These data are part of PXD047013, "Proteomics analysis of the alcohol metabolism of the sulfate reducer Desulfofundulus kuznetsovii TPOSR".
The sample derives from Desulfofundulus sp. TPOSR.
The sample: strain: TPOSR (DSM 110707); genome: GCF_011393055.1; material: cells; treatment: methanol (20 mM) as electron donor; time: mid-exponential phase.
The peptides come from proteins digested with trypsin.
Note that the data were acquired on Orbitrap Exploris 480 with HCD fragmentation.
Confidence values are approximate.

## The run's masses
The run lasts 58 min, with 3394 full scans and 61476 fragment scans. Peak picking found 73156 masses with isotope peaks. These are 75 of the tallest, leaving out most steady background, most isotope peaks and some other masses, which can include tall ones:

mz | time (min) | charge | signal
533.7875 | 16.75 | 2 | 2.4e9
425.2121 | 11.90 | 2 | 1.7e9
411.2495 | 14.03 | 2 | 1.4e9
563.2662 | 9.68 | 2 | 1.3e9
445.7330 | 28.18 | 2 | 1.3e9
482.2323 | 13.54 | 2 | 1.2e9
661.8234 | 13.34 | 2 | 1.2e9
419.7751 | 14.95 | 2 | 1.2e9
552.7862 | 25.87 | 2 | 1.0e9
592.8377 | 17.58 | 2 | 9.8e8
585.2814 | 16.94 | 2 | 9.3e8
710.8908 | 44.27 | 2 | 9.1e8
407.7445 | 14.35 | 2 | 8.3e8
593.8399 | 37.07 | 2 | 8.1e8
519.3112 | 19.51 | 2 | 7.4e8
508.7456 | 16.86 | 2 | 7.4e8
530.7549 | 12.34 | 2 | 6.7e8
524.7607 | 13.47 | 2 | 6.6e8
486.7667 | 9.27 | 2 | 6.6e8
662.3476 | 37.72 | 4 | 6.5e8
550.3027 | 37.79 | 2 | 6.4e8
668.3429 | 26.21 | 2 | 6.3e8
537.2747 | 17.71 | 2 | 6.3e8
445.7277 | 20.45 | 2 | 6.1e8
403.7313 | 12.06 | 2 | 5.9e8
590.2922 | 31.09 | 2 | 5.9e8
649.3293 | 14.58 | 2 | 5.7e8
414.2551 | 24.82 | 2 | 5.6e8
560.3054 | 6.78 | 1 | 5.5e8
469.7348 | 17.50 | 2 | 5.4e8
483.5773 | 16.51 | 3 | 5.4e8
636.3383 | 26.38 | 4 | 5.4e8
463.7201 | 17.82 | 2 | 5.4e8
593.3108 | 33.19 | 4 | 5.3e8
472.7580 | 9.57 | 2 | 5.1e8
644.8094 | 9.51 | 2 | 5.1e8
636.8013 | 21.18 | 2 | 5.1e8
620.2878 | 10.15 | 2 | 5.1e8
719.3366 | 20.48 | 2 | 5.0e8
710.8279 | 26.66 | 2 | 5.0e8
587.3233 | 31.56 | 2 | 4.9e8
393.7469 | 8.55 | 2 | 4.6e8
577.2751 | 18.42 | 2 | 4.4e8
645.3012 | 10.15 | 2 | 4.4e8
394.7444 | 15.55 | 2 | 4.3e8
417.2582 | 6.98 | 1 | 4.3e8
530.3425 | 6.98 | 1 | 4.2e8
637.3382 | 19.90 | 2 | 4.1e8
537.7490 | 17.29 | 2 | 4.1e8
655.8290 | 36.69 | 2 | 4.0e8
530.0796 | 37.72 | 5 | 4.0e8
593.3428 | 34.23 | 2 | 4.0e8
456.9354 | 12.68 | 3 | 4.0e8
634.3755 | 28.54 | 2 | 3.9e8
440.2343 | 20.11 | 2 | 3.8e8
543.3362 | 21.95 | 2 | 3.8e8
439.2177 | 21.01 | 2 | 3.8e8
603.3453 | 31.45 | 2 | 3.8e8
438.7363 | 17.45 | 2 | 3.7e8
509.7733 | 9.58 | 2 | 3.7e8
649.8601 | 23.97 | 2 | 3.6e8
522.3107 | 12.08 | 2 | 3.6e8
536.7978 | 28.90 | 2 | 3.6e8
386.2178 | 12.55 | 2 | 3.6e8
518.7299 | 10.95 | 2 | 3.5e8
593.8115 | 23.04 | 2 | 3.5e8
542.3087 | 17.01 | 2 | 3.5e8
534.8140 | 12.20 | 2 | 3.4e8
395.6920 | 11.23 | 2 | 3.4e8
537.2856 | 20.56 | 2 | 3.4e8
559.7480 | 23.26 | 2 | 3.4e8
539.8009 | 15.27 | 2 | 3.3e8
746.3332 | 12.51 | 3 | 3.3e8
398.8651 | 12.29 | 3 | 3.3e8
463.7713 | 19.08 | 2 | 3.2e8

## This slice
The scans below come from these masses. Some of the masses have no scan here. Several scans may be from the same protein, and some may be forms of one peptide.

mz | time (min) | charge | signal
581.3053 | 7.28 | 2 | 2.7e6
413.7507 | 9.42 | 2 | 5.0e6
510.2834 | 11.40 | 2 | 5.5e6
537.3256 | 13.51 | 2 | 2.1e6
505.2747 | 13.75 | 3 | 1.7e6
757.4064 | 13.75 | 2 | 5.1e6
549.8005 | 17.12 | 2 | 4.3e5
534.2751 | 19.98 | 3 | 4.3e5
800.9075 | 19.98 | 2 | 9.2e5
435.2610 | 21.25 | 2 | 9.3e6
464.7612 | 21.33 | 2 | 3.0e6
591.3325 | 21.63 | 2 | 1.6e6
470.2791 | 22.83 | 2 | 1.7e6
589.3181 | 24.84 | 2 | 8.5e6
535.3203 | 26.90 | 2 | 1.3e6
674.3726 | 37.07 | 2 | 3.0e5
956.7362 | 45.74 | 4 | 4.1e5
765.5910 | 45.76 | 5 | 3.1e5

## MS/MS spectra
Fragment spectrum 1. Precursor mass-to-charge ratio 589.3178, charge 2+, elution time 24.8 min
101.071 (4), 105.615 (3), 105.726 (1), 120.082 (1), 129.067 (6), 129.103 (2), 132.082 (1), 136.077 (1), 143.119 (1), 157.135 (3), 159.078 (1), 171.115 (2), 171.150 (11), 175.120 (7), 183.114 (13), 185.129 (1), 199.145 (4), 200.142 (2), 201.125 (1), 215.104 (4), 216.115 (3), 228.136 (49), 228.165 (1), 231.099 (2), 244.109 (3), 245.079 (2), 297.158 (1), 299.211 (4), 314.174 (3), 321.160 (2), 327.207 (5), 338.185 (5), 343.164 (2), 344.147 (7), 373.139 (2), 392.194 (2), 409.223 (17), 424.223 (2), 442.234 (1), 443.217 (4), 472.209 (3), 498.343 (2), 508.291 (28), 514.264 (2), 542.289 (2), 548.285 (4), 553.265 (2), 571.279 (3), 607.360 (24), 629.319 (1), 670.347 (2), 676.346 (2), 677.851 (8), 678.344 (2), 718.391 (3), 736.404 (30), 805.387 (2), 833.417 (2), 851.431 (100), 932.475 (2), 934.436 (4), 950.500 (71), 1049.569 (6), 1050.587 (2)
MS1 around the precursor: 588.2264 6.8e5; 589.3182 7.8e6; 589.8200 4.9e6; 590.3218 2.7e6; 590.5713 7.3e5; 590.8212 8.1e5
Assignments:
y1 +R	175.120
y2 +Y	338.185
y3 +A	409.223
y4 +V	508.291
y5 +V	607.360
y6 +E	736.404
y7 +D	851.431
y8 +V	950.500
y9 +V	1049.569
b2 +GA	129.067
b3 +V	228.136
b4 +V	327.207
b5 +D	442.234
b6 +E	571.279
b7 +V	670.347
y2-NH3	321.160
y3-NH3	392.194
y6-H2O	718.391
y7-H2O	833.417
b5-H2O	424.223
b6-H2O	553.265
a2	101.071
a3	200.142
a4	299.211
int AV-CO	143.119
int AV	171.115
int VV-CO	171.150
int VV	199.145
int VD	215.104
int DE	245.079
int VVD	314.174
int VDE	344.147
int VVDE	443.217
immonium Y	136.077
Match: GAVVDEVVAYR
Match confidence: high

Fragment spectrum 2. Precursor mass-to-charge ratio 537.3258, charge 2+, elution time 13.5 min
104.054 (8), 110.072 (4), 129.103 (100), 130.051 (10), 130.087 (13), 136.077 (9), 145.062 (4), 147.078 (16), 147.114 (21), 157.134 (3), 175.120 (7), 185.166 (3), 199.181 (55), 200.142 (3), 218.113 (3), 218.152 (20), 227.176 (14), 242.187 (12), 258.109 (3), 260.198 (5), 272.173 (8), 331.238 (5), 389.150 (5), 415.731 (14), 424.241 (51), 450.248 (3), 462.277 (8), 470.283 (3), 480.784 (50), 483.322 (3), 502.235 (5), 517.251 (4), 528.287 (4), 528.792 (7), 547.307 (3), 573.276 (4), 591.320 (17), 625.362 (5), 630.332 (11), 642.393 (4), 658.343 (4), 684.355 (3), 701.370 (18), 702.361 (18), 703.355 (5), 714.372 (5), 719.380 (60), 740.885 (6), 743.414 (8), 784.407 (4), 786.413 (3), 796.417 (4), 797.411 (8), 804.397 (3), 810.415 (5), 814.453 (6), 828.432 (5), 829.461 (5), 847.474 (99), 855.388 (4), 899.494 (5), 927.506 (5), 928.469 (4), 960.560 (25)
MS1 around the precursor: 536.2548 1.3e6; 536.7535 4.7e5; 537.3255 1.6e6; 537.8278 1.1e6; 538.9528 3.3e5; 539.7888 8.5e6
Assignments:
y1 +K	147.114
y2 +A	218.152
y3 +L	331.238
y4 +M	462.277
y5 +E	591.320
y6 +Q	719.380
y7 +K	847.474
y7++	424.241
y8 +L	960.560
y8++	480.784
b2 +IL	227.176
b6	743.414
y1-H2O	129.103
y1-NH3	130.087
y2-H2O	200.142
y6-H2O	701.370
y7-H2O	829.461
y7-NH3++	415.731
a2	199.181
int LK	242.187
int QE	258.109
int QEM	389.150
int QEML	502.235
immonium M	104.054
Match: ILKQEMLAK
Match confidence: high

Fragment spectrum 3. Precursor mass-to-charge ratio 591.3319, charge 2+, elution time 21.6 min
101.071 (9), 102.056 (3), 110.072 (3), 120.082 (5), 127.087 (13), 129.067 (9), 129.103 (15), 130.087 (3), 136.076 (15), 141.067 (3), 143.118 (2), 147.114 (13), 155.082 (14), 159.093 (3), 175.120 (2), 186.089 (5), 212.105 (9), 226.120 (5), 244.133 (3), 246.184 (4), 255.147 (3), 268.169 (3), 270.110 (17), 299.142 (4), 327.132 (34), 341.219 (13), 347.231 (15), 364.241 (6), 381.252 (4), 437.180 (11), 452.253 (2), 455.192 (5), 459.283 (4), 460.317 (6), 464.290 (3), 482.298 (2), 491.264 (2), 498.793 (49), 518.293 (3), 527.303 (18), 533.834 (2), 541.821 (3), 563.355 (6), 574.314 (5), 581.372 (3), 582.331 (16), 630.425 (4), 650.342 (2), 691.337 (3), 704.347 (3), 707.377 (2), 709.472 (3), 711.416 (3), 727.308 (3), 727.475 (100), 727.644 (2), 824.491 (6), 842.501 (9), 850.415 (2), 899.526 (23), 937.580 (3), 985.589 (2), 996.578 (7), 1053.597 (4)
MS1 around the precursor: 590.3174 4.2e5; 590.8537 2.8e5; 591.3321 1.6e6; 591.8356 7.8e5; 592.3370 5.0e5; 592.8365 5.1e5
Assignments:
y1 +K	147.114
y2 +V	246.184
y3 +T	347.231
y4 +I	460.317
y6 +GL	630.425
y7 +P	727.475
y7++	364.241
y8 +D	842.501
y9 +G	899.526
y10 +P	996.578
y10++	498.793
y11 +G	1053.597
y11++	527.303
b2 +GA	129.067
b3 +G	186.089
b6 +PGD	455.192
y1-H2O	129.103
y1-NH3	130.087
y8-H2O	824.491
b6-H2O	437.180
b9-H2O	704.347
a2	101.071
precursor-H2O++	582.331
int GP-CO	127.087
int GP	155.082
int GPG	212.105
int AGP	226.120
int PGL	268.169
int PGD	270.110
int GPGD	327.132
int PGLI	381.252
int PGLIT	482.298
int PGLITV	581.372
Match: GAGPGDPGLITVK
Match confidence: medium
Could also be: GAGPGDPGLLTVK (very low)

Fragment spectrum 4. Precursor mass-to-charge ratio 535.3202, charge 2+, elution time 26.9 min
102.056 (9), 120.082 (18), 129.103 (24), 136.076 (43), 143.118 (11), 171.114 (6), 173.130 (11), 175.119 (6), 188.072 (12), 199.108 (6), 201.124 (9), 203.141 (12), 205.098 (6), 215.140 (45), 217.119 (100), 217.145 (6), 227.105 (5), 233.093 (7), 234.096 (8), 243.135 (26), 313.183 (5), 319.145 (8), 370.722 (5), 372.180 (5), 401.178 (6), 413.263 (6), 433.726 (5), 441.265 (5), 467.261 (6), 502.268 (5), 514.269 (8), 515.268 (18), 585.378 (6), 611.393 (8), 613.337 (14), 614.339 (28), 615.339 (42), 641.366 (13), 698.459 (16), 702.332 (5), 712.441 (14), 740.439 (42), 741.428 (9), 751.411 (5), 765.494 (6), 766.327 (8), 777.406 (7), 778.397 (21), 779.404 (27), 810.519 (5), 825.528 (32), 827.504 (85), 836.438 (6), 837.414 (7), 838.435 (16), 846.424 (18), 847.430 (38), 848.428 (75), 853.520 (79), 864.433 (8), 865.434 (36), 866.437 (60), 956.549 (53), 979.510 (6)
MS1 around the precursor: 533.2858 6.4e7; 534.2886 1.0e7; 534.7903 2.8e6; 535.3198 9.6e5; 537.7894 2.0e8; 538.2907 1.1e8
Assignments:
y2 +PT	217.119
y5 +RVL	585.378
y6 +I	698.459
y7 +E	827.504
y8 +E	956.549
b2 +IE	243.135
b3 +E	372.180
b5 +IR	641.366
b6 +V	740.439
b6++	370.722
b7 +L	853.520
y1-H2O	102.056
y2-H2O	199.108
a2	215.140
a6	712.441
a7	825.528
Match: IEEIRVLPT
Match confidence: high

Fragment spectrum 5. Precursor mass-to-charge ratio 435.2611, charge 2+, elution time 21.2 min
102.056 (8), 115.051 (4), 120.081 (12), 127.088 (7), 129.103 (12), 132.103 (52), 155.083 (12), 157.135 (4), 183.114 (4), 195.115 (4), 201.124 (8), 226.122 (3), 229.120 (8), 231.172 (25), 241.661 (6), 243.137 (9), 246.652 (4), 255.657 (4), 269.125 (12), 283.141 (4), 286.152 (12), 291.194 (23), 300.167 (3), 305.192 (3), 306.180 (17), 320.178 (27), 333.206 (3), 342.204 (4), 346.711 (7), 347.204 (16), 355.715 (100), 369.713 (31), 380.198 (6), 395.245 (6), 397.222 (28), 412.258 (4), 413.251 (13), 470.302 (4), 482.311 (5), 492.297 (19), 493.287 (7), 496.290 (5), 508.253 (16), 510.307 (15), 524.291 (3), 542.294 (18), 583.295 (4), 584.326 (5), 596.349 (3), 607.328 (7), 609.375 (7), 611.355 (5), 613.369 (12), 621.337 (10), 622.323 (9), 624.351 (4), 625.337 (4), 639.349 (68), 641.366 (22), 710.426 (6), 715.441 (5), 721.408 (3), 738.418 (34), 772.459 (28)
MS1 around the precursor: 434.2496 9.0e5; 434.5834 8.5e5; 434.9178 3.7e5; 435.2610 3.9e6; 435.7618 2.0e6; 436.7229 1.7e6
Assignments:
y1 +L	132.103
y2 +V	231.172
y6	715.441
y7 +G	772.459
b2 +PG	155.083
b3 +N	269.125
b4 +K	397.222
b5 +L	510.307
b5++	255.657
b6 +E	639.349
b6++	320.178
b7 +V	738.418
b7++	369.713
y3-H2O	342.204
b4-NH3	380.198
b5-H2O	492.297
b5-H2O++	246.652
b6-H2O	621.337
b6-NH3	622.323
a2	127.088
a5	482.311
a6	611.355
a7	710.426
int EV-CO	201.124
int EV	229.120
int LE	243.137
int GNK	300.167
int GNKL	413.251
int KLEV	470.302
immonium E	102.056
Match: PGNKLEVL
Match confidence: high

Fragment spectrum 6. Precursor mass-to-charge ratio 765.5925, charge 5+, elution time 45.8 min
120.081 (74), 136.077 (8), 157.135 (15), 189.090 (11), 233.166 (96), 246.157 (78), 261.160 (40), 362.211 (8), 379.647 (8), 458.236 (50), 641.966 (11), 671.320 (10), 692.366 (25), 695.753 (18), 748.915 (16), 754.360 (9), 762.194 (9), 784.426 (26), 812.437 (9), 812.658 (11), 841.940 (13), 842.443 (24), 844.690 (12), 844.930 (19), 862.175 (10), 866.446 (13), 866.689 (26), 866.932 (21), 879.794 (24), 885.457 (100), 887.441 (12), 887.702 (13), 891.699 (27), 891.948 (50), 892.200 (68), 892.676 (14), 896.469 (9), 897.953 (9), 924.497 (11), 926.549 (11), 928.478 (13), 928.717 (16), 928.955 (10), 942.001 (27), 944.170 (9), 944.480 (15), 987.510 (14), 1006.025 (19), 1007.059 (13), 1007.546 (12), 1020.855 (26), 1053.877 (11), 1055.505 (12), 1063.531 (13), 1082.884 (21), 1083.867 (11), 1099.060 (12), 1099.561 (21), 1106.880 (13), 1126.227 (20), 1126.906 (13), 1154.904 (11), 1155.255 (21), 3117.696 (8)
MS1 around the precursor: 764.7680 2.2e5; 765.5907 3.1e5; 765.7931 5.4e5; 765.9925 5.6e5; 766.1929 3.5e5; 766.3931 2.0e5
Assignments:
y2 +AR	246.157
y4 +PD	458.236
y12++	692.366
y13++ +I	748.915
y14++ +A	784.426
y15++ +D	841.940
y16++ +S	885.457
y17++ +I	942.001
y18++ +Q	1006.025
y19++ +D	1063.531
y20++ +A	1099.060
y28+++	1020.855
y29+++ +V	1053.877
y30+++ +S	1082.884
y32+++ +SE	1154.904
b2 +LF	261.160
b3 +T	362.211
b32+++	1155.255
y8-NH3	896.469
a2	233.166
immonium F	120.081
y15++ M+1	842.443
y20++ M+1	1099.561
Match: LFTSESVTEGHPDKVADQISDAILDEIIARDPDAR
Match confidence: high

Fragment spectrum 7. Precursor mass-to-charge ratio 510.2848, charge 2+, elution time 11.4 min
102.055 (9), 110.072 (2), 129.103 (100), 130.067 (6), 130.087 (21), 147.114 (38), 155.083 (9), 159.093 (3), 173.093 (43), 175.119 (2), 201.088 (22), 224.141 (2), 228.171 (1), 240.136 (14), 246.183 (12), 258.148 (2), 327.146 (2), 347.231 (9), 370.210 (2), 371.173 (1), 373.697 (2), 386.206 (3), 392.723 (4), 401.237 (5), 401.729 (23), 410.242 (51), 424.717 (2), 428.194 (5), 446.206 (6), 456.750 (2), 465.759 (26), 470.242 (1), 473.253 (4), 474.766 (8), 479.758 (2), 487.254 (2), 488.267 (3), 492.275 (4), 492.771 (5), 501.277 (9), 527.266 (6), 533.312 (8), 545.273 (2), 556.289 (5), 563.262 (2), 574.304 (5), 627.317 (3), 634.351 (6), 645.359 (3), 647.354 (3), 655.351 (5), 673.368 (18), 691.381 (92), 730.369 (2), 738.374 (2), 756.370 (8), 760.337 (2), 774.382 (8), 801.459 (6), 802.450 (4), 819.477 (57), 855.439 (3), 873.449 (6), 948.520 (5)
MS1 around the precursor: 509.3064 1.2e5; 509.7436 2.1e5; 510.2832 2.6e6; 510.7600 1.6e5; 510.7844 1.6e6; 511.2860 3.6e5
Assignments:
y1 +K	147.114
y2 +V	246.183
y3 +T	347.231
y4 +W	533.312
y6 +GT	691.381
y7 +K	819.477
y7++	410.242
y8 +E	948.520
y8++	474.766
b2 +AE	201.088
b4 +KG	386.206
b5 +T	487.254
b7 +WT	774.382
b8 +V	873.449
y1-H2O	129.103
y1-NH3	130.087
y2-H2O	228.171
y6-H2O	673.368
y7-H2O	801.459
y7-NH3	802.450
y7-H2O++	401.237
y7-NH3++	401.729
y8-H2O++	465.759
b7-H2O	756.370
b8-H2O	855.439
a2	173.093
precursor-H2O++	501.277
int EK-H2O	240.136
int EK	258.148
int GTWT	446.206
int KGTW	473.253
immonium E	102.055
immonium W	159.093
Match: AEKGTWTVK
Match confidence: high

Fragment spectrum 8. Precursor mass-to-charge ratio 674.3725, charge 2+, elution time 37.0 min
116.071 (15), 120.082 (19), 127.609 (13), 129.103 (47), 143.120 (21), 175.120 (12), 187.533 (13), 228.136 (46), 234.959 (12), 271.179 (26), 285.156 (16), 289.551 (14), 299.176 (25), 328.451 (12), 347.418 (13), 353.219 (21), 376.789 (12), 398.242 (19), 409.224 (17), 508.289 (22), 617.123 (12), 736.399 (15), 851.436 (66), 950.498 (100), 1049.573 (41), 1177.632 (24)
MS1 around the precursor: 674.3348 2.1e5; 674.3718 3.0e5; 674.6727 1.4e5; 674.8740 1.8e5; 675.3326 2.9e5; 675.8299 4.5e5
Compared with scan 1, this peptide measures about 170.11 Da heavier. The peaks in common include that scan's y1, y3, y4, y6, y7, y8 and y9. Moved by the same mass: that scan's b2 to 299.176 (b4 here), b3 to 398.242 (b5 here).
Assignments:
y1 +R	175.120
y3 +AY	409.224
y4 +V	508.289
y6 +EV	736.399
y7 +D	851.436
y8 +V	950.498
y9 +V	1049.573
y11 +GA	1177.632
b3 +GLG	228.136
b4 +A	299.176
b5 +V	398.242
a2	143.120
a4	271.179
Match: GLGAVVDEVVAYR
Match confidence: high

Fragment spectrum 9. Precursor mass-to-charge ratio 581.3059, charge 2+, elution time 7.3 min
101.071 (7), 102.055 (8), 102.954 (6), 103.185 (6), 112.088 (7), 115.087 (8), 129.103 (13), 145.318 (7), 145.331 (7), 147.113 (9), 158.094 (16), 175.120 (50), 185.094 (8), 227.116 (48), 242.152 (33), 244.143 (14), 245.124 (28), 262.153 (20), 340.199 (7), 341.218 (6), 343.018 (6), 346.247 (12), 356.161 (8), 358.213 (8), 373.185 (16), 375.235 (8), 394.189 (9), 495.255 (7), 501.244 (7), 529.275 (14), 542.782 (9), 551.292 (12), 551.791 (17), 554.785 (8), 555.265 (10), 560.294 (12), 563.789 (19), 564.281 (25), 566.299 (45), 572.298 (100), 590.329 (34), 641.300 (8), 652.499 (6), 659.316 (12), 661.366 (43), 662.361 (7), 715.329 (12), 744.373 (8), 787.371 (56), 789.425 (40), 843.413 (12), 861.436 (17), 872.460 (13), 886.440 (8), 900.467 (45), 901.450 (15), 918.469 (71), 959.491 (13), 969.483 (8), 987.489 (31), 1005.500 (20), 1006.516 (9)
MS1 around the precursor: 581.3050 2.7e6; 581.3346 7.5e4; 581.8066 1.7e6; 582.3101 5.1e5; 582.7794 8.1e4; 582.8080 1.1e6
Assignments:
y1 +R	175.120
y2 +S	262.153
y3 +L	375.235
y5 +SQ	590.329
y6 +A	661.366
y7 +Q	789.425
y8 +E	918.469
b2 +SR	244.143
b3 +E	373.185
b4 +Q	501.244
b6 +AS	659.316
b7 +Q	787.371
b7++	394.189
b8 +L	900.467
b9 +S	987.489
y1-NH3	158.094
y2-NH3	245.124
y3-NH3	358.213
y8-NH3	901.450
y9-NH3++	529.275
b2-NH3	227.116
b3-NH3	356.161
b6-H2O	641.300
b9-H2O	969.483
a8	872.460
a9	959.491
precursor-H2O++	572.298
int QL	242.152
immonium Q	101.071
immonium E	102.055
immonium R-NH3	112.088
Match: SREQASQLSR
Match confidence: high

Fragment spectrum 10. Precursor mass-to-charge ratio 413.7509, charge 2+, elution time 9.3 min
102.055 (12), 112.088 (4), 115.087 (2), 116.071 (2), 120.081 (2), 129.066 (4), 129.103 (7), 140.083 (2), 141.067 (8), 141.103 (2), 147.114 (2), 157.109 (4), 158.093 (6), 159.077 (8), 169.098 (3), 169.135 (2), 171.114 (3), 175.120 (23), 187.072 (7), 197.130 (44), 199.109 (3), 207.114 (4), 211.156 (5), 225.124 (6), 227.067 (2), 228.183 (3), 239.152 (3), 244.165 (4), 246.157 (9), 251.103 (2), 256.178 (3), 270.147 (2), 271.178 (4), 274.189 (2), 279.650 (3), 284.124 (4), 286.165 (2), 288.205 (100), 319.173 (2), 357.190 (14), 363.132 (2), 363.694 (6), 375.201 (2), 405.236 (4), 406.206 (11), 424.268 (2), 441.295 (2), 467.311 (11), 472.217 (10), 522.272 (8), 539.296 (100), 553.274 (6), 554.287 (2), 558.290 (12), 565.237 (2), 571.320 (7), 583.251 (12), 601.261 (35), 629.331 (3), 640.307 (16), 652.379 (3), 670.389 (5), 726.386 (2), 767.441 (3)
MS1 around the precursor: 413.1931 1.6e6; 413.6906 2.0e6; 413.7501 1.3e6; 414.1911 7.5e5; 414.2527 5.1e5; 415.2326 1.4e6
Assignments:
y1 +R	175.120
y2 +I	288.205
y5 +PAD	571.320
y5++	286.165
y6 +V	670.389
b2 +RV	256.178
b4 +PA	424.268
b5 +D	539.296
b6 +I	652.379
y1-H2O	157.109
y1-NH3	158.093
y2-NH3	271.178
b2-NH3	239.152
b5-NH3	522.272
a2	228.183
precursor-NH3++	405.236
int PA-CO	141.103
int AD-CO	159.077
int PA	169.098
int VP-CO	169.135
int AD	187.072
int VP	197.130
int PAD	284.124
immonium R-NH3	112.088
Match: RVPADIR
Match confidence: fairly high

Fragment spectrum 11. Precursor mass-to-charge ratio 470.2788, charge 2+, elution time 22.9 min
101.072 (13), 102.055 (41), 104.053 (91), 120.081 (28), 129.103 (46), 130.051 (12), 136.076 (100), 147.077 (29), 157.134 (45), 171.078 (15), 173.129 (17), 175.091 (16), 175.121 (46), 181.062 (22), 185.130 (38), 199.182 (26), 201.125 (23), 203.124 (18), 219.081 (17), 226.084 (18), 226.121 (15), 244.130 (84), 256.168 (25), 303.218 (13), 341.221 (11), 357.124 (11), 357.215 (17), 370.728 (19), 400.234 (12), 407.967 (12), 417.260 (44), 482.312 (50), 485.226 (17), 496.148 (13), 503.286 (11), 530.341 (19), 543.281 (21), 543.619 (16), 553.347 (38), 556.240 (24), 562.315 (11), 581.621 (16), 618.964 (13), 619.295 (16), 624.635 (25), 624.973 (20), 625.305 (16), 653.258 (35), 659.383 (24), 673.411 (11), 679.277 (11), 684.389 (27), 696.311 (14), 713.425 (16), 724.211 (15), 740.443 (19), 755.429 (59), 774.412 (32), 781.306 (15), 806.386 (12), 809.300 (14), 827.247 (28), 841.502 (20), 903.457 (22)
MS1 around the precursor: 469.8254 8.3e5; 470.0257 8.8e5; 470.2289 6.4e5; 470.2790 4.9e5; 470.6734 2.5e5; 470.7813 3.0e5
Assignments:
y1 +R	175.121
y4 +PIP	482.312
y5 +A	553.347
y6 +M	684.389
y7 +A	755.429
b2 +AL	185.130
b3 +A	256.168
a2	157.134
immonium M	104.053
Match: ALAMAPIPR
Match confidence: high

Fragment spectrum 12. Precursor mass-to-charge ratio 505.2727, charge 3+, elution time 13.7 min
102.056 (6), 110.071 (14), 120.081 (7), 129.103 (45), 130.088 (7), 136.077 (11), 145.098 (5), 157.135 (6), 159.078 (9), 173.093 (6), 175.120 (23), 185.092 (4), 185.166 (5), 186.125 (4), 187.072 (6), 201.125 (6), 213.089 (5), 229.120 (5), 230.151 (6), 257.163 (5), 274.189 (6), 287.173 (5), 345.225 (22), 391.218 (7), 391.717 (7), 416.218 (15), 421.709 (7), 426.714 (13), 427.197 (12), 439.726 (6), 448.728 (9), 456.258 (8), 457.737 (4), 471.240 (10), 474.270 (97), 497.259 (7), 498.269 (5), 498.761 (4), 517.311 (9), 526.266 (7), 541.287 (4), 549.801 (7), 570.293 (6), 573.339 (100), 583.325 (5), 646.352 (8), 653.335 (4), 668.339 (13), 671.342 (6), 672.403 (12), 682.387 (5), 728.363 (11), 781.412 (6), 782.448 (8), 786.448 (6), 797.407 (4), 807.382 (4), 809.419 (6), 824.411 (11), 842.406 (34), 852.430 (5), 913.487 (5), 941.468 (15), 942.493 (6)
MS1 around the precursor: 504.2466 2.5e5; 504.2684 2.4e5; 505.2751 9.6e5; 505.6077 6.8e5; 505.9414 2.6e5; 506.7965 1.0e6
Assignments:
y1 +R	175.120
y2 +V	274.189
y3 +A	345.225
y4 +E	474.270
y5 +V	573.339
y6 +V	672.403
y7 +N	786.448
y11++	549.801
b2 +TK	230.151
b3 +G	287.173
b4 +E	416.218
b6 +PG	570.293
b7 +T	671.342
b8 +G	728.363
b9 +N	842.406
b9++	421.709
b10 +V	941.468
b10++	471.240
y2-NH3	257.163
y4-H2O	456.258
y11-NH3++	541.287
b7-H2O	653.335
int GT	159.078
int KG	186.125
int GE	187.072
int VE-CO	201.125
int VE	229.120
int PGTGN	427.197
int PGTGNV	526.266
immonium E	102.056
Match: TKGEPGTGNVVEAVR
Match confidence: high

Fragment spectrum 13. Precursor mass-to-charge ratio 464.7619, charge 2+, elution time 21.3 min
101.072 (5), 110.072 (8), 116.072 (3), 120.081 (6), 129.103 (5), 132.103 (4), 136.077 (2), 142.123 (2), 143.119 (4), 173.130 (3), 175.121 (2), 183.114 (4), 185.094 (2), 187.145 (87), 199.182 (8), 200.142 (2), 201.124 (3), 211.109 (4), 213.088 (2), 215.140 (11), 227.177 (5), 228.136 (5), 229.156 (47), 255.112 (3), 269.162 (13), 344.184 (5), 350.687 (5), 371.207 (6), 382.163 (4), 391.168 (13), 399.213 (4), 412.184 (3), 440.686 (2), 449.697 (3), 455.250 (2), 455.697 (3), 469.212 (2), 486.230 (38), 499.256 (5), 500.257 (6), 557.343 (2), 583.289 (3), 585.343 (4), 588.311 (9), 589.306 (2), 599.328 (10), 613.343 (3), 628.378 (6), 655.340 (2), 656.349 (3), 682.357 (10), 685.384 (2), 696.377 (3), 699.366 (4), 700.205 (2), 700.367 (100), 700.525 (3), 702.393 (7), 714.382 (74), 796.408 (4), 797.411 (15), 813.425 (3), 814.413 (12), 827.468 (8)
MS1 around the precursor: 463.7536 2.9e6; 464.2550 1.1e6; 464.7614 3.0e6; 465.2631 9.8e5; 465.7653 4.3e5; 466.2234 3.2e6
Assignments:
y1 +L	132.103
y2 +P	229.156
y3 +D	344.184
y6 +DRV	714.382
y7 +I	827.468
b2 +TI	215.140
b5 +DRV	585.343
b6 +D	700.367
b6++	350.687
b7++ +P	399.213
y6-H2O	696.377
b6-H2O	682.357
a2	187.145
a5	557.343
int DP-CO	185.094
int DP	213.088
int DRV	371.207
int DRVD	486.230
Match: TIDRVDPL
Match confidence: fairly high

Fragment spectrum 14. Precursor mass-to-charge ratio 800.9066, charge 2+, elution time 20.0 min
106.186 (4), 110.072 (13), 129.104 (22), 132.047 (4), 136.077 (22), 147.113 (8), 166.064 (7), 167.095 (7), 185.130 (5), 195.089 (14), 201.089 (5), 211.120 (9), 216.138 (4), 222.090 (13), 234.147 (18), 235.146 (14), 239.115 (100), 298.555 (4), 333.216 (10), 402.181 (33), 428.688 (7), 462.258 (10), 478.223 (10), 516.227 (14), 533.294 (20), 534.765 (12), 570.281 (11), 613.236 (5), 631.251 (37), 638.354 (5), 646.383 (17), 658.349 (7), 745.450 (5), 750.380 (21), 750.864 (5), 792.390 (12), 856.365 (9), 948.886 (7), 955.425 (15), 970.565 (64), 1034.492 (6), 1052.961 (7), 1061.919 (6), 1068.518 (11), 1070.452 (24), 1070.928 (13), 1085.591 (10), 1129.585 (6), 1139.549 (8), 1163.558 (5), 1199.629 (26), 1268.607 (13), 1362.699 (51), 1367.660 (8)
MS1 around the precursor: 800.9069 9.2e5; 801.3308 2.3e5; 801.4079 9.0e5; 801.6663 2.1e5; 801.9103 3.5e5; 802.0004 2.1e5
Assignments:
y1 +K	147.113
y2 +S	234.147
y3 +V	333.216
y4 +E	462.258
y5 +A	533.294
y6 +L	646.383
y7 +V	745.450
y9 +PQ	970.565
y10 +D	1085.591
y11 +N	1199.629
y12 +Y	1362.699
y13++ +H	750.380
b2 +TH	239.115
b3 +Y	402.181
b4 +N	516.227
b5 +D	631.251
b7 +PQ	856.365
b7++	428.688
b8 +V	955.425
b8++	478.223
b9 +L	1068.518
b9++	534.765
b10 +A	1139.549
b10++	570.281
b11 +E	1268.607
b12 +V	1367.660
y1-H2O	129.104
y2-H2O	216.138
b5-H2O	613.236
a2	211.120
precursor-NH3++	792.390
int LA	185.130
int AE	201.089
int PQVLAE	638.354
immonium H	110.072
immonium Y	136.077
Match: THYNDPQVLAEVSK
Match confidence: high

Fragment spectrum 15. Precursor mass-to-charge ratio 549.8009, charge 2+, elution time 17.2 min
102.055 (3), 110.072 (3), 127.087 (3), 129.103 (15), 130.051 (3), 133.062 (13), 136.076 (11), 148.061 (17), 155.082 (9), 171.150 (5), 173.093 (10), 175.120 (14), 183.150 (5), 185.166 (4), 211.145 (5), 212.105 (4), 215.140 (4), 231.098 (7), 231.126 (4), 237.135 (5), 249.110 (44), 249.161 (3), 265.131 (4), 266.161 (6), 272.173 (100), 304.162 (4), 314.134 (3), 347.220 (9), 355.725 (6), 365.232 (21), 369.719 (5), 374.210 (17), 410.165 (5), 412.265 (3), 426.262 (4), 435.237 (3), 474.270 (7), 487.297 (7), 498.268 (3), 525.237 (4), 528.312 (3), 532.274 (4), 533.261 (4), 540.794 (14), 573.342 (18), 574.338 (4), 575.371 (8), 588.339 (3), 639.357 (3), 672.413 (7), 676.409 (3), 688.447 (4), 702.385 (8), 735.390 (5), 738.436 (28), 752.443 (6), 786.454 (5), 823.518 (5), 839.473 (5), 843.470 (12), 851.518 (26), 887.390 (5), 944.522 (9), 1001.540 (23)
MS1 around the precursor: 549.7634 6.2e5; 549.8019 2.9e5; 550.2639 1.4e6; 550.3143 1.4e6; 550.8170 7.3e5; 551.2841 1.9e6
Against scan 12, this peptide measures about 415.21 Da lighter. Shared peaks include scan 12's y1, y4, y5, y6 and y7. Shifted by that mass: scan 12's b6 to 155.082 (b2 here).
Assignments:
y1 +R	175.120
y4 +EAV	474.270
y5 +V	573.342
y6 +V	672.413
y7 +N	786.454
y8 +G	843.470
y9 +T	944.522
y10 +G	1001.540
b2 +PG	155.082
b5-NH3	410.165
a2	127.087
precursor-H2O++	540.794
immonium E	102.055
Match: PGTGNVVEAVR
Match confidence: high

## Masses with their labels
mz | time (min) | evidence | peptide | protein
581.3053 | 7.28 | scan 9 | SREQASQLSR | uroporphyrinogen-III C-methyltransferase (A0A1M6L736)
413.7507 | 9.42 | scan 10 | RVPADIR | pdxS
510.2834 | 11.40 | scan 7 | AEKGTWTVK | pdxS
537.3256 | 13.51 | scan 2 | ILKQEMLAK | Dihydropteroate synthase (A0A1M6DY68)
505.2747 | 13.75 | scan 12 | TKGEPGTGNVVEAVR | pdxS
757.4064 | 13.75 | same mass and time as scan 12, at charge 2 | TKGEPGTGNVVEAVR | pdxS
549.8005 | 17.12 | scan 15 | PGTGNVVEAVR | pdxS
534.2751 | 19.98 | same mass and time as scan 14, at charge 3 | THYNDPQVLAEVSK | pdxS
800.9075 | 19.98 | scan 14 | THYNDPQVLAEVSK | pdxS
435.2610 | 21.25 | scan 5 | PGNKLEVL | Acetyltransferase (A0A1M6IHG4)
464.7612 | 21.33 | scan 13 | TIDRVDPL | coaX
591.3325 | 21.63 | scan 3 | GAGPGDPGLITVK (I or L uncertain) | uroporphyrinogen-III C-methyltransferase (A0A1M6L736)
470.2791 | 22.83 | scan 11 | ALAMAPIPR | Acetyltransferase (A0A1M6IHG4)
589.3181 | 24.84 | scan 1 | GAVVDEVVAYR | uroporphyrinogen-III C-methyltransferase (A0A1M6L736)
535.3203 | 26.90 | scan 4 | IEEIRVLPT | Regulatory protein, gntR family (A0A1M6KF79)
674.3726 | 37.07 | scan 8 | GLGAVVDEVVAYR | uroporphyrinogen-III C-methyltransferase (A0A1M6L736)
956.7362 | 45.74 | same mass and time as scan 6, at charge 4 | LFTSESVTEGHPDKVADQISDAILDEIIARDPDAR | metK
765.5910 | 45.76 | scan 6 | LFTSESVTEGHPDKVADQISDAILDEIIARDPDAR | metK

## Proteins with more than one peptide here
- Scans 1, 3, 8 and 9: 4 peptides of uroporphyrinogen-III C-methyltransferase (SAMN02745219_03068, A0A1M6L736, Desulfofundulus thermosubterraneus). These scans cover residues 10-22, 262-271 and 402-414 of its 514 residues.
- Scans 5 and 11: 2 peptides of Acetyltransferase (SAMN02745219_02323, A0A1M6IHG4, Desulfofundulus thermosubterraneus). These scans cover residues 2-9 and 294-302 of its 464 residues.
- Scans 7, 10, 12, 14 and 15: 5 peptides of Pyridoxal 5'-phosphate synthase subunit PdxS (pdxS, A0A1M6LG50, Desulfofundulus thermosubterraneus). These scans cover residues 2-10, 47-53, 148-162 and 256-269 of its 294 residues.